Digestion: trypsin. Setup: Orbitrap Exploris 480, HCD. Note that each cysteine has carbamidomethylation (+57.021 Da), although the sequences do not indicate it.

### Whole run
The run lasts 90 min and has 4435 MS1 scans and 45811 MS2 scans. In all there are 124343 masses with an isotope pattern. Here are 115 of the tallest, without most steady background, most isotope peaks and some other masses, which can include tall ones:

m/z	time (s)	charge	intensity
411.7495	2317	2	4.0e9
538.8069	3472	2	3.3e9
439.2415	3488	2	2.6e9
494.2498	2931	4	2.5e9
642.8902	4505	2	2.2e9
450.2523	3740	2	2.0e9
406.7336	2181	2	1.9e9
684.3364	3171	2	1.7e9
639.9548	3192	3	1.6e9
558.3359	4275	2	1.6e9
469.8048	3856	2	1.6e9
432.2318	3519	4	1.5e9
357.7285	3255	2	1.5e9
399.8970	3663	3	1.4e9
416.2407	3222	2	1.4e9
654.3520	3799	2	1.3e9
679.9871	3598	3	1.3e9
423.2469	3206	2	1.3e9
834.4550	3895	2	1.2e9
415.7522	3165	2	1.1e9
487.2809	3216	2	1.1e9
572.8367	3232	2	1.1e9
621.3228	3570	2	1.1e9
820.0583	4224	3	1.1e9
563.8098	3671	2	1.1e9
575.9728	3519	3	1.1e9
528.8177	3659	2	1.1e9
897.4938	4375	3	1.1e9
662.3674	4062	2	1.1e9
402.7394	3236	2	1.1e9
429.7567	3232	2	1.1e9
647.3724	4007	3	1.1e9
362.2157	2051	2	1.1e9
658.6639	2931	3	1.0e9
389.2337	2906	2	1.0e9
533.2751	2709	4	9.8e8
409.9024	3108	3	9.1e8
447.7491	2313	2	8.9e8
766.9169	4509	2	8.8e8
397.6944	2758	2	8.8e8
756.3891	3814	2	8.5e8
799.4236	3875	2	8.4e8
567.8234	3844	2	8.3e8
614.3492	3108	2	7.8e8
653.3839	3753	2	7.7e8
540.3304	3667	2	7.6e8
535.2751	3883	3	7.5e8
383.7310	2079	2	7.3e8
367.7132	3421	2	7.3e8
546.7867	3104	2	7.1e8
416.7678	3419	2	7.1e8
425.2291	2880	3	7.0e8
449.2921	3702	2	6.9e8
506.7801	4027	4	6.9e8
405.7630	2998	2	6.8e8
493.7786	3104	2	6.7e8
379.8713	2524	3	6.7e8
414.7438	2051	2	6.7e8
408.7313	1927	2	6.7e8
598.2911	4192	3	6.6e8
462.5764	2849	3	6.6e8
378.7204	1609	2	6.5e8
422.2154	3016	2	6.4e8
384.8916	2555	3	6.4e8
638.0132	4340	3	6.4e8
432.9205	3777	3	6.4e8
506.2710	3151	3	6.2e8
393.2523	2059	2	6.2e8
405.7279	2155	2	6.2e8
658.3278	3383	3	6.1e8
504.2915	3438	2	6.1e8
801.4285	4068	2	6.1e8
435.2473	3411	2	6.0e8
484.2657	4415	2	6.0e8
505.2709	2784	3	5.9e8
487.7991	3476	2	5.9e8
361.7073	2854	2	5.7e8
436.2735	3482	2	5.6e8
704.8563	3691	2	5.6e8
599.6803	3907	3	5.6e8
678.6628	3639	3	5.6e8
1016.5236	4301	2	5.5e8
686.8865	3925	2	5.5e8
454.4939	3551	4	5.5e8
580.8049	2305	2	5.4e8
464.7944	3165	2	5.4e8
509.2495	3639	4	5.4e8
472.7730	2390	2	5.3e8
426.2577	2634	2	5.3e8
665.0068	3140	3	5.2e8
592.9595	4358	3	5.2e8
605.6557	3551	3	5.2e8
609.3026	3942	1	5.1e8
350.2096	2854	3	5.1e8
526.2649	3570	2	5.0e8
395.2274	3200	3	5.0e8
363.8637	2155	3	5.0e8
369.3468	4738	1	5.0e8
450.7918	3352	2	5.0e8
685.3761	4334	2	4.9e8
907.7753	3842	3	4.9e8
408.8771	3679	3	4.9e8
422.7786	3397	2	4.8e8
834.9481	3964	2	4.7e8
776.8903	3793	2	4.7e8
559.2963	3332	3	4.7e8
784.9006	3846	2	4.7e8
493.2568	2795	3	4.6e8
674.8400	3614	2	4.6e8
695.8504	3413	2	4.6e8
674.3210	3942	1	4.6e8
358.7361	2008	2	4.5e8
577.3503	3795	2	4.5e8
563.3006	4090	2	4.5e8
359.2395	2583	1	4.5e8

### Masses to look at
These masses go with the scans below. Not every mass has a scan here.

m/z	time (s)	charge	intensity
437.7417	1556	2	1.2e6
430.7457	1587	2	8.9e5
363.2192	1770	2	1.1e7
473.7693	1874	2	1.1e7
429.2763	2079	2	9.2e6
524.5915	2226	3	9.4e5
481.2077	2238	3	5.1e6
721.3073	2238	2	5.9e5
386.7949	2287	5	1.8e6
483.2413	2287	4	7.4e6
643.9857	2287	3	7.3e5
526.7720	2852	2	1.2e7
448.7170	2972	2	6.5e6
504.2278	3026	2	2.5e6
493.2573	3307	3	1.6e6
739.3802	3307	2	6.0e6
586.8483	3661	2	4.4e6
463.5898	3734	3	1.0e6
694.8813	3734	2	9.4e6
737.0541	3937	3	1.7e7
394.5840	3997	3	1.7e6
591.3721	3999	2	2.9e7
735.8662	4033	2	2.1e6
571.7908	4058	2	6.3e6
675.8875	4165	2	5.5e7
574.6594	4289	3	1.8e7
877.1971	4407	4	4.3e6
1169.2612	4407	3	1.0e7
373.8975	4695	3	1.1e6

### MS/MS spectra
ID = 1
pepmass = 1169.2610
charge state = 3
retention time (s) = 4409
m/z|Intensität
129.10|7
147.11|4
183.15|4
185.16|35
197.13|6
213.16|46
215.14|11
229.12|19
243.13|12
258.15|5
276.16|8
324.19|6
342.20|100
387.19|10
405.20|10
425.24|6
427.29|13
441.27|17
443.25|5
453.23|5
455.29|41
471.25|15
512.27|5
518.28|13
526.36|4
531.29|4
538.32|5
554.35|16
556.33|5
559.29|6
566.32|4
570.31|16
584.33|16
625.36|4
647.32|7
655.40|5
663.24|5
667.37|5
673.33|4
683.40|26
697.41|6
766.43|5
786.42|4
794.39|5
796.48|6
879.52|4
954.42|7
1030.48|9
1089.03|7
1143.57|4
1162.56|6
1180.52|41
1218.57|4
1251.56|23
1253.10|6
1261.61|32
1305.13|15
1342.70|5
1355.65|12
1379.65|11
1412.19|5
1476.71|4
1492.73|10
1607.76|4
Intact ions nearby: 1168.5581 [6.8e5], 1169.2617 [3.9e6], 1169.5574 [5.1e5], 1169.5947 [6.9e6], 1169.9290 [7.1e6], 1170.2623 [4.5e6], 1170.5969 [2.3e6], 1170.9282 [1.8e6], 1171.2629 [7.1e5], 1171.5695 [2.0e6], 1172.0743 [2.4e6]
Annotated peaks:
ion	m/z
y1 +K	147.11
y2 +E	276.16
y3 +E	405.20
y4 +I	518.28
y5 +E	647.32
y6 +F	794.39
y7 +C	954.42
y9 +PE	1180.52
y10 +A	1251.56
y11 +K	1379.65
y12 +I	1492.73
y13 +D	1607.76
y19++	1089.03
y20++ +F	1162.56
y22++ +PT	1261.61
y23++ +S	1305.13
y24++ +T	1355.65
y25++ +L	1412.19
y26++ +E	1476.71
b2 +IV	213.16
b3 +E	342.20
b4 +I	455.29
b5 +V	554.35
b6 +E	683.40
b7 +L	796.48
y1-H2O	129.10
y2-H2O	258.15
y3-H2O	387.19
y22-NH3++	1253.10
b3-H2O	324.19
b8-H2O	879.52
a2	185.16
a4	427.29
a5	526.36
a6	655.40
int(LT-H2O)	197.13
int(LT)	215.14
int(VE)	229.12
int(EI)	243.13
int(VEIV)	441.27
int(VELT)	443.25
int(EIVE)	471.25
int(PTFGGV)	559.29
int(PECFE)	663.24
Possible sequences:
- IVEIVELTSPTFGGVNLEDIKAPECFEIEEK | 0.99

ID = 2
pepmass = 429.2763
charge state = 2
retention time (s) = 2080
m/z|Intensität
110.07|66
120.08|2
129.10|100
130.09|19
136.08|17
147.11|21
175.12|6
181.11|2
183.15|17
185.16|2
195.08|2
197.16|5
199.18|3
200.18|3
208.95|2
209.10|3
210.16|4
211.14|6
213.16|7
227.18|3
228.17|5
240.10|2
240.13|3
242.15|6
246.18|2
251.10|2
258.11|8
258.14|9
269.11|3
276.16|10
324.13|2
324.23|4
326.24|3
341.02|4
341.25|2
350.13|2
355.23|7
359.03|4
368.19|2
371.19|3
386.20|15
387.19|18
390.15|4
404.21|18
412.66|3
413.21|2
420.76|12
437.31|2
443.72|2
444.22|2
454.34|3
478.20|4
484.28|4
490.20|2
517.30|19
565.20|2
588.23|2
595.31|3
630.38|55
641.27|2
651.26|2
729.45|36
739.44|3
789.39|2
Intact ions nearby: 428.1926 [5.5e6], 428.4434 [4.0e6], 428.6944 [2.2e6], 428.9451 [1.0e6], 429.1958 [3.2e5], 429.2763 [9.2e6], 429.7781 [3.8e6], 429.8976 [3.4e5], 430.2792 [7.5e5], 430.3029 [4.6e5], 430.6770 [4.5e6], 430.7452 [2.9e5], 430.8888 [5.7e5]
Annotated peaks:
ion	m/z
y1 +K	147.11
y2 +E	276.16
y3 +Q	404.21
y4 +I	517.30
y5 +L	630.38
y6 +V	729.45
b2 +KV	228.17
b3 +L	341.25
b4 +I	454.34
y1-H2O	129.10
y1-NH3	130.09
y2-H2O	258.14
y3-H2O	386.20
y3-NH3	387.19
b2-H2O	210.16
b2-NH3	211.14
b3-NH3	324.23
b4-NH3	437.31
a2	200.18
precursor-NH3++	420.76
int(VL-CO)	185.16
int(LI-CO)	199.18
int(VL)	213.16
int(LI)	227.18
int(QE-H2O)	240.10
int(IQ)	242.15
int(QE)	258.11
int(VLI)	326.24
int(LIQ)	355.23
int(IQE)	371.19
int(LIQE)	484.28
Possible sequences:
- KVLIQEK | 0.99

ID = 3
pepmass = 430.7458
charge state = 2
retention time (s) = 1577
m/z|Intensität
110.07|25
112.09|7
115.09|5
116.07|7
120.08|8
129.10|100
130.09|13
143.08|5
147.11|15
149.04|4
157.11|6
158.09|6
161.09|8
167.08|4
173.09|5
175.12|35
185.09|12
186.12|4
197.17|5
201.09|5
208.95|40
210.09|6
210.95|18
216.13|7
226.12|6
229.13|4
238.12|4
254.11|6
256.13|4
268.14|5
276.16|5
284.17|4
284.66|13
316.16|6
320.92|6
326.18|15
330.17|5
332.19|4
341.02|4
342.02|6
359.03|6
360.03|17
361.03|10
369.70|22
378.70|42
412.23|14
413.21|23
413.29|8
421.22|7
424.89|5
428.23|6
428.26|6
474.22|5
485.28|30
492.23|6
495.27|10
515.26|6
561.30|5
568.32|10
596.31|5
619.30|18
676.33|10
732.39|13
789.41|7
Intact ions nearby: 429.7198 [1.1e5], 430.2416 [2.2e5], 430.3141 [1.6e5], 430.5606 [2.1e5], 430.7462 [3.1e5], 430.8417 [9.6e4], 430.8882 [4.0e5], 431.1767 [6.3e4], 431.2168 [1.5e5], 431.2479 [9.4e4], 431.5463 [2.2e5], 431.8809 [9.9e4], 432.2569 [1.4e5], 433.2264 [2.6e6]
Annotated peaks:
ion	m/z
y1 +K	147.11
y3 +GQ	332.19
y6 +SAE	619.30
y7 +L	732.39
y1-H2O	129.10
y1-NH3	130.09
Possible sequences:
- KLSAEGQK | 0.75

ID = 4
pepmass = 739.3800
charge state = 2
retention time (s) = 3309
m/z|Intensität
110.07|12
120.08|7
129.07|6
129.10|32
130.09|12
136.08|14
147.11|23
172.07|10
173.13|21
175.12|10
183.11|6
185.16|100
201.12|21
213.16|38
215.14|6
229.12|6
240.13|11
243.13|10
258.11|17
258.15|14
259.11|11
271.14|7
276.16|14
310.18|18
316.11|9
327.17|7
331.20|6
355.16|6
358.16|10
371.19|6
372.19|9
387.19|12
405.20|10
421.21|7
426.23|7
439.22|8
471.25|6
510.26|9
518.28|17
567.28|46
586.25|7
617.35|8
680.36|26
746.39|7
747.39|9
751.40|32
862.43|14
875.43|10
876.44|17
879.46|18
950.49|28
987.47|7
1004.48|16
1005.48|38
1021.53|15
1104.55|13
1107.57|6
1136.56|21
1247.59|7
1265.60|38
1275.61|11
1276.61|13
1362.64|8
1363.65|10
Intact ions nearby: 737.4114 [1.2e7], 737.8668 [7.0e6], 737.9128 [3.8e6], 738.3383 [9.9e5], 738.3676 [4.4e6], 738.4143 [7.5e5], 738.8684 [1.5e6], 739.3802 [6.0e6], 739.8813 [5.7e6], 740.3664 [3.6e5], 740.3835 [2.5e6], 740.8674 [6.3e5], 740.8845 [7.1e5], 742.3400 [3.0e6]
Annotated peaks:
ion	m/z
y1 +K	147.11
y2 +Y	310.18
y3 +E	439.22
y4 +A	510.26
y5 +G	567.28
y6 +I	680.36
y7 +A	751.40
y8 +Q	879.46
y9 +A	950.49
y10 +A	1021.53
y11 +D	1136.56
y12 +E	1265.60
b2 +VI	213.16
y1-H2O	129.10
y1-NH3	130.09
y3-H2O	421.21
y8-NH3	862.43
y12-H2O	1247.59
a2	185.16
int(GA)	129.07
int(IE-CO)	215.14
int(IE)	243.13
int(DAA)	258.11
int(AAQ)	271.14
int(EDA)	316.11
int(IED)	358.16
int(IGAE)	371.19
Imm-Y	136.08
Possible sequences:
- VIEDAAQAIGAEYK | 0.99
Probably co-isolated: LSGNVEEEVLEEK, charge 2, m/z 737.87; its peaks: b2 201.12, b3 258.15, y2 276.16, b4 372.19, y3 405.20, b5 471.25, y4 518.28, y5 617.35, y6 746.39, y7 875.43, y8 1004.48

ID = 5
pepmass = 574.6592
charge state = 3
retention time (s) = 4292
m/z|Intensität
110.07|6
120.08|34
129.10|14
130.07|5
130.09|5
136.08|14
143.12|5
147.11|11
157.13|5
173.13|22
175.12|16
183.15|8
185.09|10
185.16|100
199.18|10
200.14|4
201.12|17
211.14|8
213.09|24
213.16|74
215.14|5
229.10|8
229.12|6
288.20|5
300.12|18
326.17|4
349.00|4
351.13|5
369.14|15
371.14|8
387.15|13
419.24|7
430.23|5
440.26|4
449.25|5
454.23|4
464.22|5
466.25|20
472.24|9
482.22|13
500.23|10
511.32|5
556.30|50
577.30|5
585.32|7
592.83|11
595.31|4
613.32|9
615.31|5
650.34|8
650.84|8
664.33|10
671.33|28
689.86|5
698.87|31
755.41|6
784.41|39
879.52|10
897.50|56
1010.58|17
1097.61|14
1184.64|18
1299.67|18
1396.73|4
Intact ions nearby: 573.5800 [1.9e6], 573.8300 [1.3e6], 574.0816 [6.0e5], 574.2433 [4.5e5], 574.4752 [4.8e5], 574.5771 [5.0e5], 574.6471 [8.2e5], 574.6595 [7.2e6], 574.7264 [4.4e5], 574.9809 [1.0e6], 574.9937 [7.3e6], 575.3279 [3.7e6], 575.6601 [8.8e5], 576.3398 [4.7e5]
Annotated peaks:
ion	m/z
y1 +R	175.12
y2 +L	288.20
y3 +M	419.24
y4 +H	556.30
y5 +D	671.33
y6 +L	784.41
y7 +L	897.50
y7++	449.25
y8 +I	1010.58
y9 +S	1097.61
y10 +S	1184.64
y10++	592.83
y11 +D	1299.67
y11++	650.34
y12 +P	1396.73
y12++	698.87
y12+++	466.25
y13++ +L	755.41
b2 +VI	213.16
y12-H2O++	689.86
a2	185.16
int(SI-CO)	173.13
int(LP-CO)	183.15
int(PD-CO)	185.09
int(SI)	201.12
int(LP)	211.14
int(PD)	213.09
int(LD)	229.12
int(PDS)	300.12
int(LPD)	326.17
int(PDSS)	387.15
int(PDSSI)	500.23
int(PDSSIL)	613.32
Imm-H	110.07
y11++ M+1	650.84
Possible sequences:
- VILPDSSILLDHMLR | 0.99

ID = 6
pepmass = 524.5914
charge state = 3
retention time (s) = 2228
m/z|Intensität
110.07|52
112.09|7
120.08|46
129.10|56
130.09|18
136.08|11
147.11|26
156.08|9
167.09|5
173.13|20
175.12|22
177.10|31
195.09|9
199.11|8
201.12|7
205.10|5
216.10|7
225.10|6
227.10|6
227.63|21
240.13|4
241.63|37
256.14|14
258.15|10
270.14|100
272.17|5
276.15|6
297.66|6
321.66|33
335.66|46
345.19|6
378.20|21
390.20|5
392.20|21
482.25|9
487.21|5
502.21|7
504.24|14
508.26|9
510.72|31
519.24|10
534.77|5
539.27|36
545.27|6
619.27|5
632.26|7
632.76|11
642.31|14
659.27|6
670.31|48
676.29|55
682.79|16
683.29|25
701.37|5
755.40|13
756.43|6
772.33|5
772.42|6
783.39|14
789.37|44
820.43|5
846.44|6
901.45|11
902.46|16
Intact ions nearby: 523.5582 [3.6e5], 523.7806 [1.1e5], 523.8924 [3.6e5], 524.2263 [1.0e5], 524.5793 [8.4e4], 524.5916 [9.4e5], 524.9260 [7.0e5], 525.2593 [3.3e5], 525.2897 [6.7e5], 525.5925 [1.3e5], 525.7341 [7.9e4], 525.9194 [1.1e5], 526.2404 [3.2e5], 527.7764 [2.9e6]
Annotated peaks:
ion	m/z
y1 +K	147.11
y2 +E	276.15
y3 +N	390.20
y4 +N	504.24
y5 +D	619.27
y6 +G	676.29
y7 +L	789.37
y8 +I	902.46
b3 +RTS	345.19
b4 +H	482.25
b4++	241.63
b5 +G	539.27
b5++	270.14
b6 +M	670.31
b6++	335.66
b7 +I	783.39
b7++	392.20
b10++ +LGD	534.77
y1-H2O	129.10
y1-NH3	130.09
y2-H2O	258.15
y4-NH3	487.21
y6-NH3	659.27
a6	642.31
a7	755.40
int(HG-CO)	167.09
int(HG)	195.09
int(SH)	225.10
Imm-H	110.07
Imm-R-NH3	112.09
Possible sequences:
- RTSHGMILGDNNEK | 0.99

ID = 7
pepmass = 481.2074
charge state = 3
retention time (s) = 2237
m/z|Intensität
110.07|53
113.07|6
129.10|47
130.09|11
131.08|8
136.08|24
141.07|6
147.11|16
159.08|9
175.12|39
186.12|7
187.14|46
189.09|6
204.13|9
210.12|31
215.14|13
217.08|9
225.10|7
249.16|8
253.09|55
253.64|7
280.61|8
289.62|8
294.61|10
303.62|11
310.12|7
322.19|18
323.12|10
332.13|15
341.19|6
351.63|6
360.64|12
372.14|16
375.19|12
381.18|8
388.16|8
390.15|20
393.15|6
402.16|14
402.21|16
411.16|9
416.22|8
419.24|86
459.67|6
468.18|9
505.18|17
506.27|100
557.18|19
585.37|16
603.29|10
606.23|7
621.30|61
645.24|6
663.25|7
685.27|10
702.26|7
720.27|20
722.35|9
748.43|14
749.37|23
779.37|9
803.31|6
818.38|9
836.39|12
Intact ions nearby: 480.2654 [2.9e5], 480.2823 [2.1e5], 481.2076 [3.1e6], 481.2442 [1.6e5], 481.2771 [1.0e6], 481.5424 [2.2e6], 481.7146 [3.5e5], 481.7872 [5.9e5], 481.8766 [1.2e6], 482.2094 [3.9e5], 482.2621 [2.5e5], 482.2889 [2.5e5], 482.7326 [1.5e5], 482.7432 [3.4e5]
Annotated peaks:
ion	m/z
y1 +R	175.12
y2 +F	322.19
y3 +P	419.24
y3++	210.12
y4 +S	506.27
y4++	253.64
y5 +D	621.30
y6 +T	722.35
y7 +G	779.37
y8 +G	836.39
b2 +DH	253.09
b3 +H	390.15
b4 +D	505.18
b5 +T	606.23
b5++	303.62
b6 +G	663.25
b6++	332.13
b7 +G	720.27
b7++	360.64
b8++ +T	411.16
y3-NH3	402.21
y5-H2O	603.29
y7-H2O++	381.18
y8-H2O	818.38
b3-H2O	372.14
b5-H2O++	294.61
b6-H2O	645.24
b6-H2O++	323.12
b7-H2O	702.26
b7-H2O++	351.63
b8-H2O	803.31
b8-H2O++	402.16
b9-H2O++	459.67
a2	225.10
int(TG-CO)	131.08
int(TG-H2O)	141.07
int(TG)	159.08
int(DT-CO)	189.09
int(DT)	217.08
Imm-H	110.07
Possible sequences:
- DHHDTGGTDSPFR | 0.99

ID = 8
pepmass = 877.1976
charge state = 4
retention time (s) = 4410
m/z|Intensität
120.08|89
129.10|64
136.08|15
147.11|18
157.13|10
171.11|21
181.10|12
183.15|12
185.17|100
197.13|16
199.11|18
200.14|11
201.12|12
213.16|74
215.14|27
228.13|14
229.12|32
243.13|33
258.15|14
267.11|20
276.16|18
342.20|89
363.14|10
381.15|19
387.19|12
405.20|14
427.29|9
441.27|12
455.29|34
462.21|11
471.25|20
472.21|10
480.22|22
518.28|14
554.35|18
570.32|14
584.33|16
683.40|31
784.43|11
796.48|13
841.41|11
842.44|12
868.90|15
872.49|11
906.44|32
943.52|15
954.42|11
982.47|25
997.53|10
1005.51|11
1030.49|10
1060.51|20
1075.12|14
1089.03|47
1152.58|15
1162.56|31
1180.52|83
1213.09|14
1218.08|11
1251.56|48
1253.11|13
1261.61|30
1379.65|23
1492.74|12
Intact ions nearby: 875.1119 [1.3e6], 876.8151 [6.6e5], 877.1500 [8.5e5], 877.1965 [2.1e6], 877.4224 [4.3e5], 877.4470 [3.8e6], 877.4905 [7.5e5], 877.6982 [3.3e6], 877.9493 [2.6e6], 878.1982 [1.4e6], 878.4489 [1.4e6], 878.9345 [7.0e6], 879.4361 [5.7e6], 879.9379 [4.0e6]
Same neutral mass as scan 1, in a different charge state and at about the same time. Shared peaks include scan 1's y7, y9, y10, y11, y12, y19++, y20++ and y22++.
Annotated peaks:
ion	m/z
y1 +K	147.11
y2 +E	276.16
y3 +E	405.20
y4 +I	518.28
y7 +CFE	954.42
y9 +PE	1180.52
y10 +A	1251.56
y11 +K	1379.65
y12 +I	1492.74
y14++ +ED	868.90
y16++ +NL	982.47
y18++ +GV	1060.51
y19++ +G	1089.03
y20++ +F	1162.56
y21++ +T	1213.09
y22++ +P	1261.61
y22+++	841.41
b2 +IV	213.16
b3 +E	342.20
b4 +I	455.29
b5 +V	554.35
b6 +E	683.40
b7 +L	796.48
y1-H2O	129.10
y2-H2O	258.15
y3-H2O	387.19
y22-NH3++	1253.11
a2	185.17
a4	427.29
int(PT-CO)	171.11
int(PT-H2O)	181.10
int(LT-H2O)	197.13
int(PT)	199.11
int(KA)	200.14
int(VE-CO)	201.12
int(LT)	215.14
int(NL)	228.13
int(VE)	229.12
int(EI)	243.13
int(VEIV)	441.27
int(EIVE)	471.25
int(NLED)	472.21
Imm-F	120.08
Possible sequences:
- IVEIVELTSPTFGGVNLEDIKAPECFEIEEK | 0.99

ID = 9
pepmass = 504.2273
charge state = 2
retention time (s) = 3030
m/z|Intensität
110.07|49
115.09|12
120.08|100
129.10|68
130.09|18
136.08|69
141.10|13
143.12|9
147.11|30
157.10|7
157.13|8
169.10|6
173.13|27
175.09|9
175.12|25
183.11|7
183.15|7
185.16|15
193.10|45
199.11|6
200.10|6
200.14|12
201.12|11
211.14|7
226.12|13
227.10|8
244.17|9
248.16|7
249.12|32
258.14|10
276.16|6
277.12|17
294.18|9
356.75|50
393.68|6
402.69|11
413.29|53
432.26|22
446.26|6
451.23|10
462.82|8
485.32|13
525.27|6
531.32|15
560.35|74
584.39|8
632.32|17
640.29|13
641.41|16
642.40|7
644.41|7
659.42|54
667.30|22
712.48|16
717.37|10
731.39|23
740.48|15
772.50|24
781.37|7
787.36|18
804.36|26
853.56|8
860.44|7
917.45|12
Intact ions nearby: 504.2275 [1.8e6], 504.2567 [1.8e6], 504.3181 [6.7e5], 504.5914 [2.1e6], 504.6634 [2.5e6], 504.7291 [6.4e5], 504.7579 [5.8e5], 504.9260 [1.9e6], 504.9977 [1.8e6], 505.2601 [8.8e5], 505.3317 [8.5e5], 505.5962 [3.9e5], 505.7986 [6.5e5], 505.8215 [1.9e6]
Annotated peaks:
ion	m/z
y1 +K	147.11
y2 +T	248.16
y4 +NY	525.27
y5 +D	640.29
y6 +F	787.36
y1-H2O	129.10
y1-NH3	130.09
a2	193.10
Imm-F	120.08
Imm-Y	136.08
Possible sequences:
- GYFDNYTK | 0.98
Probably co-isolated: APQAAGVIHTDFER, charge 3, m/z 504.59; its peaks: b2 169.10, y1 175.12, y3 451.23, y5 667.30, y6 804.36, y7 917.45

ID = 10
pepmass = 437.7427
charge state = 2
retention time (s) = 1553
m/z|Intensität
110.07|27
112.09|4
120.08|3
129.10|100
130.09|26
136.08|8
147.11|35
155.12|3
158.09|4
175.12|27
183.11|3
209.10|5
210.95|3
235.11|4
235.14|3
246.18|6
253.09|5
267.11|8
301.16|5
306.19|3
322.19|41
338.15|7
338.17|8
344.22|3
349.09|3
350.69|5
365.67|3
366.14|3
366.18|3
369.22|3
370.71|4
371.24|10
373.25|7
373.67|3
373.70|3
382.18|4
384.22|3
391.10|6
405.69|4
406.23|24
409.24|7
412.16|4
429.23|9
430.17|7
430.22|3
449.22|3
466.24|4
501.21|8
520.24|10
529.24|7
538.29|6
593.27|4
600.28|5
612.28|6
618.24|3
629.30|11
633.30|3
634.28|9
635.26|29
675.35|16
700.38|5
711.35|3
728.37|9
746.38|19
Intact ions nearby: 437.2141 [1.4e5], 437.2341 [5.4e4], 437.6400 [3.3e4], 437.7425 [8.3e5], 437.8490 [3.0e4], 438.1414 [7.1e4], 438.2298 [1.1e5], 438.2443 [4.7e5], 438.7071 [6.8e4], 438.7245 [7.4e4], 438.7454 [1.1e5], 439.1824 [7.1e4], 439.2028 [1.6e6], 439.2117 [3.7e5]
Annotated peaks:
ion	m/z
y1 +K	147.11
y2 +V	246.18
y3 +Y	409.24
y4 +E	538.29
y5 +H	675.35
y5++	338.17
y6 +A	746.38
y6++	373.70
b4	466.24
b5 +Y	629.30
b6 +V	728.37
y1-H2O	129.10
y1-NH3	130.09
b2-NH3	183.11
b4-NH3	449.22
b5-NH3	612.28
b6-NH3	711.35
a6	700.38
precursor-NH3++	429.23
int(AHE)	338.15
int(HEY-H2O)	412.16
int(HEY)	430.17
int(AHEY)	501.21
int(HEYV)	529.24
Imm-H	110.07
Imm-Y	136.08
Possible sequences:
- KAHEYVK | 0.99

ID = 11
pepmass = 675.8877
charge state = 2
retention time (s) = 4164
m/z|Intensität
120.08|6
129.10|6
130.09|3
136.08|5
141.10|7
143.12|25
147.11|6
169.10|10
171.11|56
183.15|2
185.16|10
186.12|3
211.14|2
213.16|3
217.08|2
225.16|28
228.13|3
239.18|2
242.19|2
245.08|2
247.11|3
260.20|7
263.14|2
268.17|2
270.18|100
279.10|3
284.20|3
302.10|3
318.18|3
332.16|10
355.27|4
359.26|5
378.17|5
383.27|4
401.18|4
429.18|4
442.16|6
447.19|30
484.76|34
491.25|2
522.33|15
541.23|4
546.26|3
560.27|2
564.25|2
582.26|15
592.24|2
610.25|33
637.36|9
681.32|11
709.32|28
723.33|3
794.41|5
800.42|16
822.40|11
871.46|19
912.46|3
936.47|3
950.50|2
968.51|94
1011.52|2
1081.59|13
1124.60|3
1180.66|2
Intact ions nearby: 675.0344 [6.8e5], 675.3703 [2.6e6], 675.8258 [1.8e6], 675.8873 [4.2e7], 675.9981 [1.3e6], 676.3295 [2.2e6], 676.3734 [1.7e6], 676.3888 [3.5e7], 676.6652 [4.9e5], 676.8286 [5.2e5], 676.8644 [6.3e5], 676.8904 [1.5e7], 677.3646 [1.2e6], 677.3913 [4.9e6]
Annotated peaks:
ion	m/z
y1 +K	147.11
y2 +L	260.20
y3 +V	359.26
y4 +Y	522.33
y5 +D	637.36
y6 +Y	800.42
y7 +A	871.46
y8 +P	968.51
y8++	484.76
y9 +L	1081.59
y10 +V	1180.66
b2 +GL	171.11
b3 +V	270.18
b4 +L	383.27
y1-H2O	129.10
y1-NH3	130.09
y8-H2O	950.50
a2	143.12
a3	242.19
a4	355.27
int(PA-CO)	141.10
int(PA)	169.10
int(LP-CO)	183.15
int(LV-CO)	185.16
int(LP)	211.14
int(LV)	213.16
int(YV)	263.14
int(YD)	279.10
int(PAY)	332.16
int(DYV)	378.17
int(YDY)	442.16
int(PAYD)	447.19
int(DYVL)	491.25
int(YDYV)	541.23
int(PAYDY)	610.25
int(PAYDYV)	709.32
Imm-Y	136.08
Possible sequences:
- GLVLPAYDYVLK | 0.99

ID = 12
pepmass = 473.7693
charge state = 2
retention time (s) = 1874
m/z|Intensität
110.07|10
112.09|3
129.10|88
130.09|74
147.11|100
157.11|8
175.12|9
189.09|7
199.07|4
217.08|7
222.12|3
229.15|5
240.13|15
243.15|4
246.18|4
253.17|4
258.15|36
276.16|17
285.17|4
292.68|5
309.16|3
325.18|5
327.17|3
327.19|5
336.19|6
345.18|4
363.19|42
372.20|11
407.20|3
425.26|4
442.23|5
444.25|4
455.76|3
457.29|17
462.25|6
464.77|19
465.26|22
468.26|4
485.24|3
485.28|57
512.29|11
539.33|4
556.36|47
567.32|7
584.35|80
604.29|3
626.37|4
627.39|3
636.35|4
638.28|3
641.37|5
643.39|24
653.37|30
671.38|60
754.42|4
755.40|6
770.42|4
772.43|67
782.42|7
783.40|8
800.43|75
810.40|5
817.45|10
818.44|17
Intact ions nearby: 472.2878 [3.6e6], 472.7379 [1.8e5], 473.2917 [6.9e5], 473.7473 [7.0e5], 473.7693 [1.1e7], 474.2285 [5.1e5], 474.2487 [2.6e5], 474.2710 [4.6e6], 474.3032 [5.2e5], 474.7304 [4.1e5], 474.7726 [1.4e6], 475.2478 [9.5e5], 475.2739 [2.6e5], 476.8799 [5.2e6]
Annotated peaks:
ion	m/z
y1 +K	147.11
y2 +E	276.16
y3 +S	363.19
y4 +V	462.25
b2 +RQ	285.17
b3 +S	372.20
b4 +L	485.28
b4++	243.15
b5 +V	584.35
b5++	292.68
b6 +S	671.38
b6++	336.19
b7 +E	800.43
y1-H2O	129.10
y1-NH3	130.09
y2-H2O	258.15
y3-H2O	345.18
y4-H2O	444.25
b4-NH3	468.26
b5-NH3	567.32
b6-H2O	653.37
b6-H2O++	327.19
b7-H2O	782.42
b7-NH3	783.40
a4	457.29
a5	556.36
a6	643.39
a7	772.43
precursor-H2O++	464.77
precursor-NH3++	465.26
int(SE-CO)	189.09
int(SE-H2O)	199.07
int(SE)	217.08
Imm-R-NH3	112.09
Possible sequences:
- RQSLVSEK | 0.99

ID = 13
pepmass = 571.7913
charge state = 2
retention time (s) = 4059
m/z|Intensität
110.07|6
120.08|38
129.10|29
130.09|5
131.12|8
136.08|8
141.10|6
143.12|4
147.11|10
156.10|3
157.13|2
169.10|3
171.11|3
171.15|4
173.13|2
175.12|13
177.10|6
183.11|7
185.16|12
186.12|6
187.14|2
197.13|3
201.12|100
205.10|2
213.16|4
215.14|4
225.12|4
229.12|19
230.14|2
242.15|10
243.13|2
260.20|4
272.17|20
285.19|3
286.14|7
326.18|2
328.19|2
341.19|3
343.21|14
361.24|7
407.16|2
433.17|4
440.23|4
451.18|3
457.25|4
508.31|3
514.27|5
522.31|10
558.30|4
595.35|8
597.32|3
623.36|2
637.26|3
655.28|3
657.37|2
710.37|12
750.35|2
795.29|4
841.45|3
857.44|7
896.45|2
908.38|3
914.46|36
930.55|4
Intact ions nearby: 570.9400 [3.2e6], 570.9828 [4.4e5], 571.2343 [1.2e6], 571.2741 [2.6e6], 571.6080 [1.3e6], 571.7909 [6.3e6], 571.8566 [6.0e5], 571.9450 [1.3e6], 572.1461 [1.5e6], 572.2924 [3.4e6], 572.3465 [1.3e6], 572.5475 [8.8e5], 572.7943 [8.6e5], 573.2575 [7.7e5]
Annotated peaks:
ion	m/z
y1 +K	147.11
y2 +I	260.20
y3 +T	361.24
y4 +F	508.31
y5 +S	595.35
y6 +D	710.37
y7 +F	857.44
y8 +G	914.46
y9++ +L	514.27
b2 +DL	229.12
b3 +G	286.14
y1-H2O	129.10
y1-NH3	130.09
y8-H2O	896.45
a2	201.12
int(LG-CO)	143.12
int(LG)	171.11
int(GF-CO)	177.10
int(TI-CO)	187.14
int(TI-H2O)	197.13
int(GF)	205.10
int(TI)	215.14
int(GFDS)	407.16
int(DSFT)	451.18
Imm-F	120.08
Possible sequences:
- DLGFDSFTIK | 0.99

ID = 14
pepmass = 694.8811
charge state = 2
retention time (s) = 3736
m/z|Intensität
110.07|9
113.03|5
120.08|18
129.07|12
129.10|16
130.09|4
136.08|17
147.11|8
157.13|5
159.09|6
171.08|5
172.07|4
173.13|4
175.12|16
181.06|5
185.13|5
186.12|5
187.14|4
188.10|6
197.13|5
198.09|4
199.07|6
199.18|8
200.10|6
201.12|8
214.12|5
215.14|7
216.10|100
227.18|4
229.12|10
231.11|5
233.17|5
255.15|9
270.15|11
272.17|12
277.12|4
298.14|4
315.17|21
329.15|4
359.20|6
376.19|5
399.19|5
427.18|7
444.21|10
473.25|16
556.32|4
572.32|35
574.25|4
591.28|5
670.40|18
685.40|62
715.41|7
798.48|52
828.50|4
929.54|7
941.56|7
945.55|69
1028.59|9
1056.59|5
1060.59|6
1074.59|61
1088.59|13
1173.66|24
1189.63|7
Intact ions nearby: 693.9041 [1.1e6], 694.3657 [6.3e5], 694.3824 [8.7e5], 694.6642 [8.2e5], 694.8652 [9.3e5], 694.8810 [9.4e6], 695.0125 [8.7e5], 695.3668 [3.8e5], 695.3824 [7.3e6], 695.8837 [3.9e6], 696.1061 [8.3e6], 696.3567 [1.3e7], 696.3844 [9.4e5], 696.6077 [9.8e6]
Annotated peaks:
ion	m/z
y1 +R	175.12
y2 +P	272.17
y3 +S	359.20
y4 +N	473.25
y5 +V	572.32
y6 +I	685.40
y7 +I	798.48
y8 +F	945.55
y9 +E	1074.59
y10 +V	1173.66
b2 +TN	216.10
b3 +V	315.17
b4 +E	444.21
b5 +F	591.28
y2-NH3	255.15
y9-H2O	1056.59
b2-H2O	198.09
b2-NH3	199.07
b3-NH3	298.14
b4-NH3	427.18
b5-NH3	574.25
a2	188.10
int(NV-CO)	186.12
int(II-CO)	199.18
int(VE-CO)	201.12
int(NV)	214.12
int(II)	227.18
int(VE)	229.12
int(EF)	277.12
int(VEF)	376.19
Imm-F	120.08
Possible sequences:
- TNVEFIIVNSPR | 0.99

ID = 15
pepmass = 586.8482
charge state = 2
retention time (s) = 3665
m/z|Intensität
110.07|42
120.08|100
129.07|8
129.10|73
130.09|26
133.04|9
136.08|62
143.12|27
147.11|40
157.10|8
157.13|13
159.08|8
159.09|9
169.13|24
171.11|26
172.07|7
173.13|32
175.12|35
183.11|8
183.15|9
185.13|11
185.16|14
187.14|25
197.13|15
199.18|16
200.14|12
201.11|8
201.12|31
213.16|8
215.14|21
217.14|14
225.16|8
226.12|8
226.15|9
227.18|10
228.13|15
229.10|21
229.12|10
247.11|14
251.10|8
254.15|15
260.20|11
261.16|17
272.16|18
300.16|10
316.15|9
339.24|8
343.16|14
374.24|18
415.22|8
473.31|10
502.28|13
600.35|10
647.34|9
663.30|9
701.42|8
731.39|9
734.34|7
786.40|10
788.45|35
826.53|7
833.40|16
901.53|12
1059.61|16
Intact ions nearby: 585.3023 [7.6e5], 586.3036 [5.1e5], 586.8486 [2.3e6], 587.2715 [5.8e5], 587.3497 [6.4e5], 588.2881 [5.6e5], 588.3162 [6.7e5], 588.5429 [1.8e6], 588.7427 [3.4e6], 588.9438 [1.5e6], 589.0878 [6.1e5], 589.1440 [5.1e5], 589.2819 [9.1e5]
Annotated peaks:
ion	m/z
y1 +K	147.11
y2 +N	261.16
y3 +L	374.24
y4 +V	473.31
y6 +DI	701.42
y7 +S	788.45
y8 +L	901.53
y10 +GT	1059.61
b2 +IG	171.11
b3 +T	272.16
y1-H2O	129.10
y1-NH3	130.09
b3-H2O	254.15
a2	143.12
int(LSD)	316.15
int(SDIV)	415.22
Possible sequences:
- IGTLSDIVLNK | 0.99

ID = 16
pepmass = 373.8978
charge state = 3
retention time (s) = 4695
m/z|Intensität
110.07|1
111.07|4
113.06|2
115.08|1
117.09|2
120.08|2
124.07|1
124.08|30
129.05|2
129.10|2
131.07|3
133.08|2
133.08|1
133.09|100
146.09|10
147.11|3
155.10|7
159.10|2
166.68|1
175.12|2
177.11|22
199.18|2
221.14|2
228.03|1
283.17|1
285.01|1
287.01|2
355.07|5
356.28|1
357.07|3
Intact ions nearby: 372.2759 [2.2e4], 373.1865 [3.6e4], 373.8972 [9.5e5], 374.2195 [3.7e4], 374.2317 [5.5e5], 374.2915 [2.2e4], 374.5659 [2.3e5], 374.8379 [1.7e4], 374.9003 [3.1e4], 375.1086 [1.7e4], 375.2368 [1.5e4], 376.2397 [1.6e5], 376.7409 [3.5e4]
Annotated peaks: no assignments
Possible sequences: unassigned

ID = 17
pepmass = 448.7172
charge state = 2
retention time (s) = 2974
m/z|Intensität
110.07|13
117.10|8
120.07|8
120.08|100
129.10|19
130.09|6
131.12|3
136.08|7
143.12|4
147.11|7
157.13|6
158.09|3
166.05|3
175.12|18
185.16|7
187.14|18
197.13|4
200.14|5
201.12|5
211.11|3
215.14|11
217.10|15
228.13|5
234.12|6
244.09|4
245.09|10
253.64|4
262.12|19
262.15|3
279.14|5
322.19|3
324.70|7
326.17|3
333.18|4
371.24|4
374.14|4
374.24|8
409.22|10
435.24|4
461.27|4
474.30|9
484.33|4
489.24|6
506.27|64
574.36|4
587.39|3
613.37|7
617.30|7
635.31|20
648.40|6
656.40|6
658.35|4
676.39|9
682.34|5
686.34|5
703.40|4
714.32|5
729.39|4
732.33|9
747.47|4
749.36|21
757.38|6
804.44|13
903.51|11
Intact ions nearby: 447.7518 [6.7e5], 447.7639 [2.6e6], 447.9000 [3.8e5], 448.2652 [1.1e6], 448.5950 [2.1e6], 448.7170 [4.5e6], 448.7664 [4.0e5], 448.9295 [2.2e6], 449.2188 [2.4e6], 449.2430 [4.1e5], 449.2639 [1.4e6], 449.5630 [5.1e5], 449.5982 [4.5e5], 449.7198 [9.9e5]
Annotated peaks:
ion	m/z
y1 +R	175.12
y2 +F	322.19
y3 +S	409.22
y4 +P	506.27
y4++	253.64
y5 +E	635.31
y6 +N	749.36
b2 +FN	262.12
y1-NH3	158.09
y4-NH3	489.24
y5-H2O	617.30
y6-NH3	732.33
b2-NH3	245.09
b3-NH3	374.14
a2	234.12
int(NE)	244.09
Imm-F	120.08
Possible sequences:
- FNEPSFR | 0.99
Probably co-isolated: VQTIVTELKGEK, charge 3, m/z 448.93; its peaks: y1 147.11, b2 228.13, y3 333.18, y4 461.27, y5 574.36, y6 703.40, y7 804.44, y8 903.51

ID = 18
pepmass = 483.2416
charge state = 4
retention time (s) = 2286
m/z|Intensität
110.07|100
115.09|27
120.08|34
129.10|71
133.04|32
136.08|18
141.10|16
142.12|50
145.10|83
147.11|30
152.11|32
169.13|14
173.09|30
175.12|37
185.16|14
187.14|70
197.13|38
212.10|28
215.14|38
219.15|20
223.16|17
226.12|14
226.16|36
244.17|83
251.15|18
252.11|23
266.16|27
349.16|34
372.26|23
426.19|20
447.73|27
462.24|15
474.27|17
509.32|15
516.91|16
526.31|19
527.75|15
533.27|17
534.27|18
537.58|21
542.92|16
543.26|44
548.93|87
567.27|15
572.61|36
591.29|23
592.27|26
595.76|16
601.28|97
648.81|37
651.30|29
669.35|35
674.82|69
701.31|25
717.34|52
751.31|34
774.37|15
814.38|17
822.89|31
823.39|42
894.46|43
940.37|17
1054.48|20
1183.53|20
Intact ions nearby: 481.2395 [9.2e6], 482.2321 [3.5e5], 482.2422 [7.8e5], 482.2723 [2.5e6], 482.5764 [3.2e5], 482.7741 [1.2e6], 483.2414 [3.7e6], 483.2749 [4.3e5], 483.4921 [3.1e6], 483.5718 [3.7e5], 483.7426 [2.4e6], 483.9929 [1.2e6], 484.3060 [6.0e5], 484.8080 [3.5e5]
Annotated peaks:
ion	m/z
y1 +K	147.11
y2 +P	244.17
y3 +K	372.26
y4 +H	509.32
y5 +C	669.35
y7 +PQ	894.46
y7++	447.73
y8++ +C	527.75
y9 +E	1183.53
y9++	592.27
y10++ +I	648.81
y11++ +H	717.34
y12++ +N	774.37
y13++ +P	822.89
y13+++	548.93
y14+++ +A	572.61
b2 +LT	215.14
b10++	567.27
y1-H2O	129.10
y2-H2O	226.16
y13-NH3++	814.38
b2-H2O	197.13
a2	187.14
int(TA-CO)	145.10
int(TA)	173.09
int(PN)	212.10
int(HI-CO)	223.16
int(PQ)	226.12
int(HI)	251.15
int(NH)	252.11
int(HK)	266.16
int(PNH)	349.16
int(CHK)	426.19
int(PNHIE)	591.29
int(PQCHK)	651.30
Imm-H	110.07
Imm-C(cam)	133.04
y13++ M+1	823.39
Possible sequences:
- LTAPNHIECPQCHKPK | 0.99

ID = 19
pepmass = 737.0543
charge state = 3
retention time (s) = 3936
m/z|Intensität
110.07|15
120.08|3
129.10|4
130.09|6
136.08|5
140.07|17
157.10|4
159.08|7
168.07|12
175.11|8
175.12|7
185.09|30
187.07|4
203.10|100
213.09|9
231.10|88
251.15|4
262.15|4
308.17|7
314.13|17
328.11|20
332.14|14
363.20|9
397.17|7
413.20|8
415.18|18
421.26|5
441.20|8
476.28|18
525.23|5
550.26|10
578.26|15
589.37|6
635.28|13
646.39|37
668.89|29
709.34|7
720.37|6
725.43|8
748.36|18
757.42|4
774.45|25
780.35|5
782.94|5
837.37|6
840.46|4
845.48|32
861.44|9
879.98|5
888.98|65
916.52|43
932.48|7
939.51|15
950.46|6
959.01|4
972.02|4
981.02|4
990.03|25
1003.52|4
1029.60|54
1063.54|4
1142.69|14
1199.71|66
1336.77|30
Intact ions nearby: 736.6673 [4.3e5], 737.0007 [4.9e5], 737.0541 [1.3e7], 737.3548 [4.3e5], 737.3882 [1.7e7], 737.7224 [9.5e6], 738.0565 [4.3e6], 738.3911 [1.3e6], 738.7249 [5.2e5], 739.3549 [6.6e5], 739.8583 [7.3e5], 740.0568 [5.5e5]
Annotated peaks:
ion	m/z
y1 +R	175.12
y2 +S	262.15
y3 +T	363.20
y4 +L	476.28
y5 +I	589.37
y6 +G	646.39
y7 +Q	774.45
y8 +A	845.48
y9 +A	916.52
y10 +L	1029.60
y11 +I	1142.69
y12 +G	1199.71
y13 +H	1336.77
y13++	668.89
y14++ +I	725.43
y15++ +D	782.94
y16++ +D	840.46
y17++ +P	888.98
y18++ +T	939.51
y19++ +T	990.03
b2 +TE	231.10
b3 +T	332.14
y7-NH3	757.42
y17-H2O++	879.98
y19-H2O++	981.02
b2-H2O	213.09
b3-H2O	314.13
b4-H2O	415.18
b10-H2O++	525.23
a2	203.10
int(IH)	251.15
int(IHG)	308.17
int(PDD)	328.11
int(IHGI)	421.26
int(PDDI)	441.20
int(PDDIH)	578.26
int(PDDIHG)	635.28
Imm-H	110.07
Possible sequences:
- TETTPDDIHGILAAQGILTSR | 0.99

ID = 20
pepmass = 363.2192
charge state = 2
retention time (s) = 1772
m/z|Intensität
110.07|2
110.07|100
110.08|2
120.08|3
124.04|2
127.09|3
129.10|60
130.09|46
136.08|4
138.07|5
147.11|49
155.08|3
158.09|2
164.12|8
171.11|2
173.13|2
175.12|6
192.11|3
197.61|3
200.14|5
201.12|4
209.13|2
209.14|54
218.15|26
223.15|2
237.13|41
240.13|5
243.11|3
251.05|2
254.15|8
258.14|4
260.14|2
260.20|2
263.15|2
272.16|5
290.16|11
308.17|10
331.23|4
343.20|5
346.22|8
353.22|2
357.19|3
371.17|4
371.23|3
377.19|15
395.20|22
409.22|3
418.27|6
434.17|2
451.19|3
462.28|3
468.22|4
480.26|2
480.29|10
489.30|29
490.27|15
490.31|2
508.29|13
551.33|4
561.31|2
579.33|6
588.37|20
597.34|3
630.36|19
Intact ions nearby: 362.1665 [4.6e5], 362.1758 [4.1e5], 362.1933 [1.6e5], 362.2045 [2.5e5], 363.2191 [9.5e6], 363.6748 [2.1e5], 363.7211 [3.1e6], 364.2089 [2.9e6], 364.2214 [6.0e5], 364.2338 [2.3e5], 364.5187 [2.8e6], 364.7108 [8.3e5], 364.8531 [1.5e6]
Annotated peaks:
ion	m/z
y1 +K	147.11
y2 +A	218.15
y3 +L	331.23
y4 +S	418.27
y5 +A	489.30
y6 +V	588.37
b2 +HV	237.13
b3 +A	308.17
b4 +S	395.20
b5 +L	508.29
b6 +A	579.33
y1-H2O	129.10
y1-NH3	130.09
y2-H2O	200.14
y2-NH3	201.12
b4-H2O	377.19
b5-H2O	490.27
b6-H2O	561.31
a2	209.14
a5	480.29
a6	551.33
int(VA)	171.11
int(VAS-H2O)	240.13
int(ASL-H2O)	254.15
int(VAS)	258.14
int(ASL)	272.16
int(ASLA)	343.20
int(VASL)	371.23
Imm-H	110.07
Possible sequences:
- HVASLAK | 0.99

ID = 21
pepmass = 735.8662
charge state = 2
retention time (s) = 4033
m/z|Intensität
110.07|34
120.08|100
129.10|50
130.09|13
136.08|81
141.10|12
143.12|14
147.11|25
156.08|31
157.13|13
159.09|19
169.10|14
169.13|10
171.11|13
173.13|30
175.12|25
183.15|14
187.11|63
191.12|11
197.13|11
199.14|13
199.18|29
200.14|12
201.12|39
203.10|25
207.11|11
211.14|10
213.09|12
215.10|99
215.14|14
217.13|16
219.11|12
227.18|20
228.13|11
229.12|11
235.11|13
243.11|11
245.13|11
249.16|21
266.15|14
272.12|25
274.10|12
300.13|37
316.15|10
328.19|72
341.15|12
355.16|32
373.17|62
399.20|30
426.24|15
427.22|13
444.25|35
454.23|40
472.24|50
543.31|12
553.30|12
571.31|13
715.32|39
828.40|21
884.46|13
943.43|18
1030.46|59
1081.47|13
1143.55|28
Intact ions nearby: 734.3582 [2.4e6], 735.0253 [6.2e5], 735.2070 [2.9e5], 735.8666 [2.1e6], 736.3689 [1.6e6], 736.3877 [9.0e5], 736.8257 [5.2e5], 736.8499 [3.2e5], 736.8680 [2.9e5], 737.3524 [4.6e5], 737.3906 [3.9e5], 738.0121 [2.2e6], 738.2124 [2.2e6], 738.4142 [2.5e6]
Annotated peaks:
ion	m/z
y1 +H	156.08
y2 +S	243.11
y3 +G	300.13
y4 +V	399.20
y7 +GCV	715.32
y8 +I	828.40
y9 +D	943.43
y10 +S	1030.46
y11 +I	1143.55
b2 +DV	215.10
b3 +I	328.19
a2	187.11
int(ISD)	316.15
int(SDIG)	373.17
Imm-H	110.07
Possible sequences:
- DVIISDIGCVVGSH | 0.99

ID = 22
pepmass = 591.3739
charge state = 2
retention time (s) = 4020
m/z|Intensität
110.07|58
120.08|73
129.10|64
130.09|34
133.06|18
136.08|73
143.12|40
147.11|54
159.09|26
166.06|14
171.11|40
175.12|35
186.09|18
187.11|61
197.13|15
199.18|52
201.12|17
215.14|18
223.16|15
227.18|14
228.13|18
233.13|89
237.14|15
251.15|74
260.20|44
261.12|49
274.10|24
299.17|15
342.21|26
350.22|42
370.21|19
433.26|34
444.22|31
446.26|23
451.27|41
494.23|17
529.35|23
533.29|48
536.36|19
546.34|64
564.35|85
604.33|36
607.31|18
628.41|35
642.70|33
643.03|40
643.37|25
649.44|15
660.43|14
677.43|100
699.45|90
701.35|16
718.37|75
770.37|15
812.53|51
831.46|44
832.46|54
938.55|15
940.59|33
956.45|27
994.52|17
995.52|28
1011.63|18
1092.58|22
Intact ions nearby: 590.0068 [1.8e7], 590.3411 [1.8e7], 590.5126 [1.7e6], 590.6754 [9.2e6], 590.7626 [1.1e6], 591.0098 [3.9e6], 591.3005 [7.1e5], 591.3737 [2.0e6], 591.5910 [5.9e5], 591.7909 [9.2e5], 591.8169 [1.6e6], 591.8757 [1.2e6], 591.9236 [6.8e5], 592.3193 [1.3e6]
Annotated peaks:
ion	m/z
y1 +R	175.12
y5	529.35
y6 +V	628.41
y7 +A	699.45
y8 +I	812.53
y10 +GA	940.59
y11 +A	1011.63
b2 +GL	171.11
b4 +AG	299.17
b5 +A	370.21
y3-NH3	342.21
a2	143.12
Possible sequences:
- GLAGAIAVVAIAR | 0.99
Probably co-isolated: IIWYIMESK, charge 2, m/z 591.82; its peaks: y1 147.11, b2 227.18, y4 494.23, y5 607.31, y6 770.37, y7 956.45

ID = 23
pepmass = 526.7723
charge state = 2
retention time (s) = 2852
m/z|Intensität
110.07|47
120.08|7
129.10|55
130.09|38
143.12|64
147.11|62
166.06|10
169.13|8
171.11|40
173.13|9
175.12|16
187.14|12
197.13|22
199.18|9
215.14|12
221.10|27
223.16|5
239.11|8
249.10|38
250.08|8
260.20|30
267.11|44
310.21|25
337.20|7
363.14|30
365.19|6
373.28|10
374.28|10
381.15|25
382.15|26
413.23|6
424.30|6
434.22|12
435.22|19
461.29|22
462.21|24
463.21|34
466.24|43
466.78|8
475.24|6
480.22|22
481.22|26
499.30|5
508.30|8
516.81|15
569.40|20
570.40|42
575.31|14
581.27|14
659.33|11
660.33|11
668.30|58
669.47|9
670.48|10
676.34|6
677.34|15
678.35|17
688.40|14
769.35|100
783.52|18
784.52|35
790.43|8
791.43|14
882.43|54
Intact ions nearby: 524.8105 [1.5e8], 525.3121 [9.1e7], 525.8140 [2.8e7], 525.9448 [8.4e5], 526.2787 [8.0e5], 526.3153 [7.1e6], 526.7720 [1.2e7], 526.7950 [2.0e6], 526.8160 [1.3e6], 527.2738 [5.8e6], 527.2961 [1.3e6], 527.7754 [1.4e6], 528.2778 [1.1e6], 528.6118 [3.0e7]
Annotated peaks:
ion	m/z
y1 +R	175.12
y4 +GSF	466.24
y5 +D	581.27
y6 +S	668.30
y7 +T	769.35
y8 +I	882.43
b2 +AV	171.11
a2	143.12
Imm-F	120.08
Possible sequences:
- AVITSDGSFR | 0.99

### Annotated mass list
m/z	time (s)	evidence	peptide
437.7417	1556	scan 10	KAHEYVK
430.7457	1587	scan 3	KLSAEGQK (uncertain)
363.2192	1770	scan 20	HVASLAK
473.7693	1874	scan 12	RQSLVSEK
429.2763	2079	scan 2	KVLIQEK
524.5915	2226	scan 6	RTSHGMILGDNNEK
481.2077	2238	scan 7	DHHDTGGTDSPFR
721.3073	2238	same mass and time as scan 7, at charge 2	DHHDTGGTDSPFR
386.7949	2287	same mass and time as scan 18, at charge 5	LTAPNHIECPQCHKPK
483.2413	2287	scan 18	LTAPNHIECPQCHKPK
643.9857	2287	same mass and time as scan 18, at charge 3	LTAPNHIECPQCHKPK
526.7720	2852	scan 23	AVITSDGSFR
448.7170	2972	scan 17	FNEPSFR
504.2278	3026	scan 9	GYFDNYTK
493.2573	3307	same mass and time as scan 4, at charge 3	VIEDAAQAIGAEYK
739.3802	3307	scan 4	VIEDAAQAIGAEYK
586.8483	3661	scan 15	IGTLSDIVLNK
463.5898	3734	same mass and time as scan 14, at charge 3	TNVEFIIVNSPR
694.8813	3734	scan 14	TNVEFIIVNSPR
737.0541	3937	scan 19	TETTPDDIHGILAAQGILTSR
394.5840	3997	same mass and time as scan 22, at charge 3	GLAGAIAVVAIAR
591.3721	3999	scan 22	GLAGAIAVVAIAR
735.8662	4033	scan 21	DVIISDIGCVVGSH
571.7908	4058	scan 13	DLGFDSFTIK
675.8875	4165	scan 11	GLVLPAYDYVLK
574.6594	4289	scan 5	VILPDSSILLDHMLR
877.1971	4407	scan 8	IVEIVELTSPTFGGVNLEDIKAPECFEIEEK
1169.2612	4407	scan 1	IVEIVELTSPTFGGVNLEDIKAPECFEIEEK
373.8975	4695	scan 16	unknown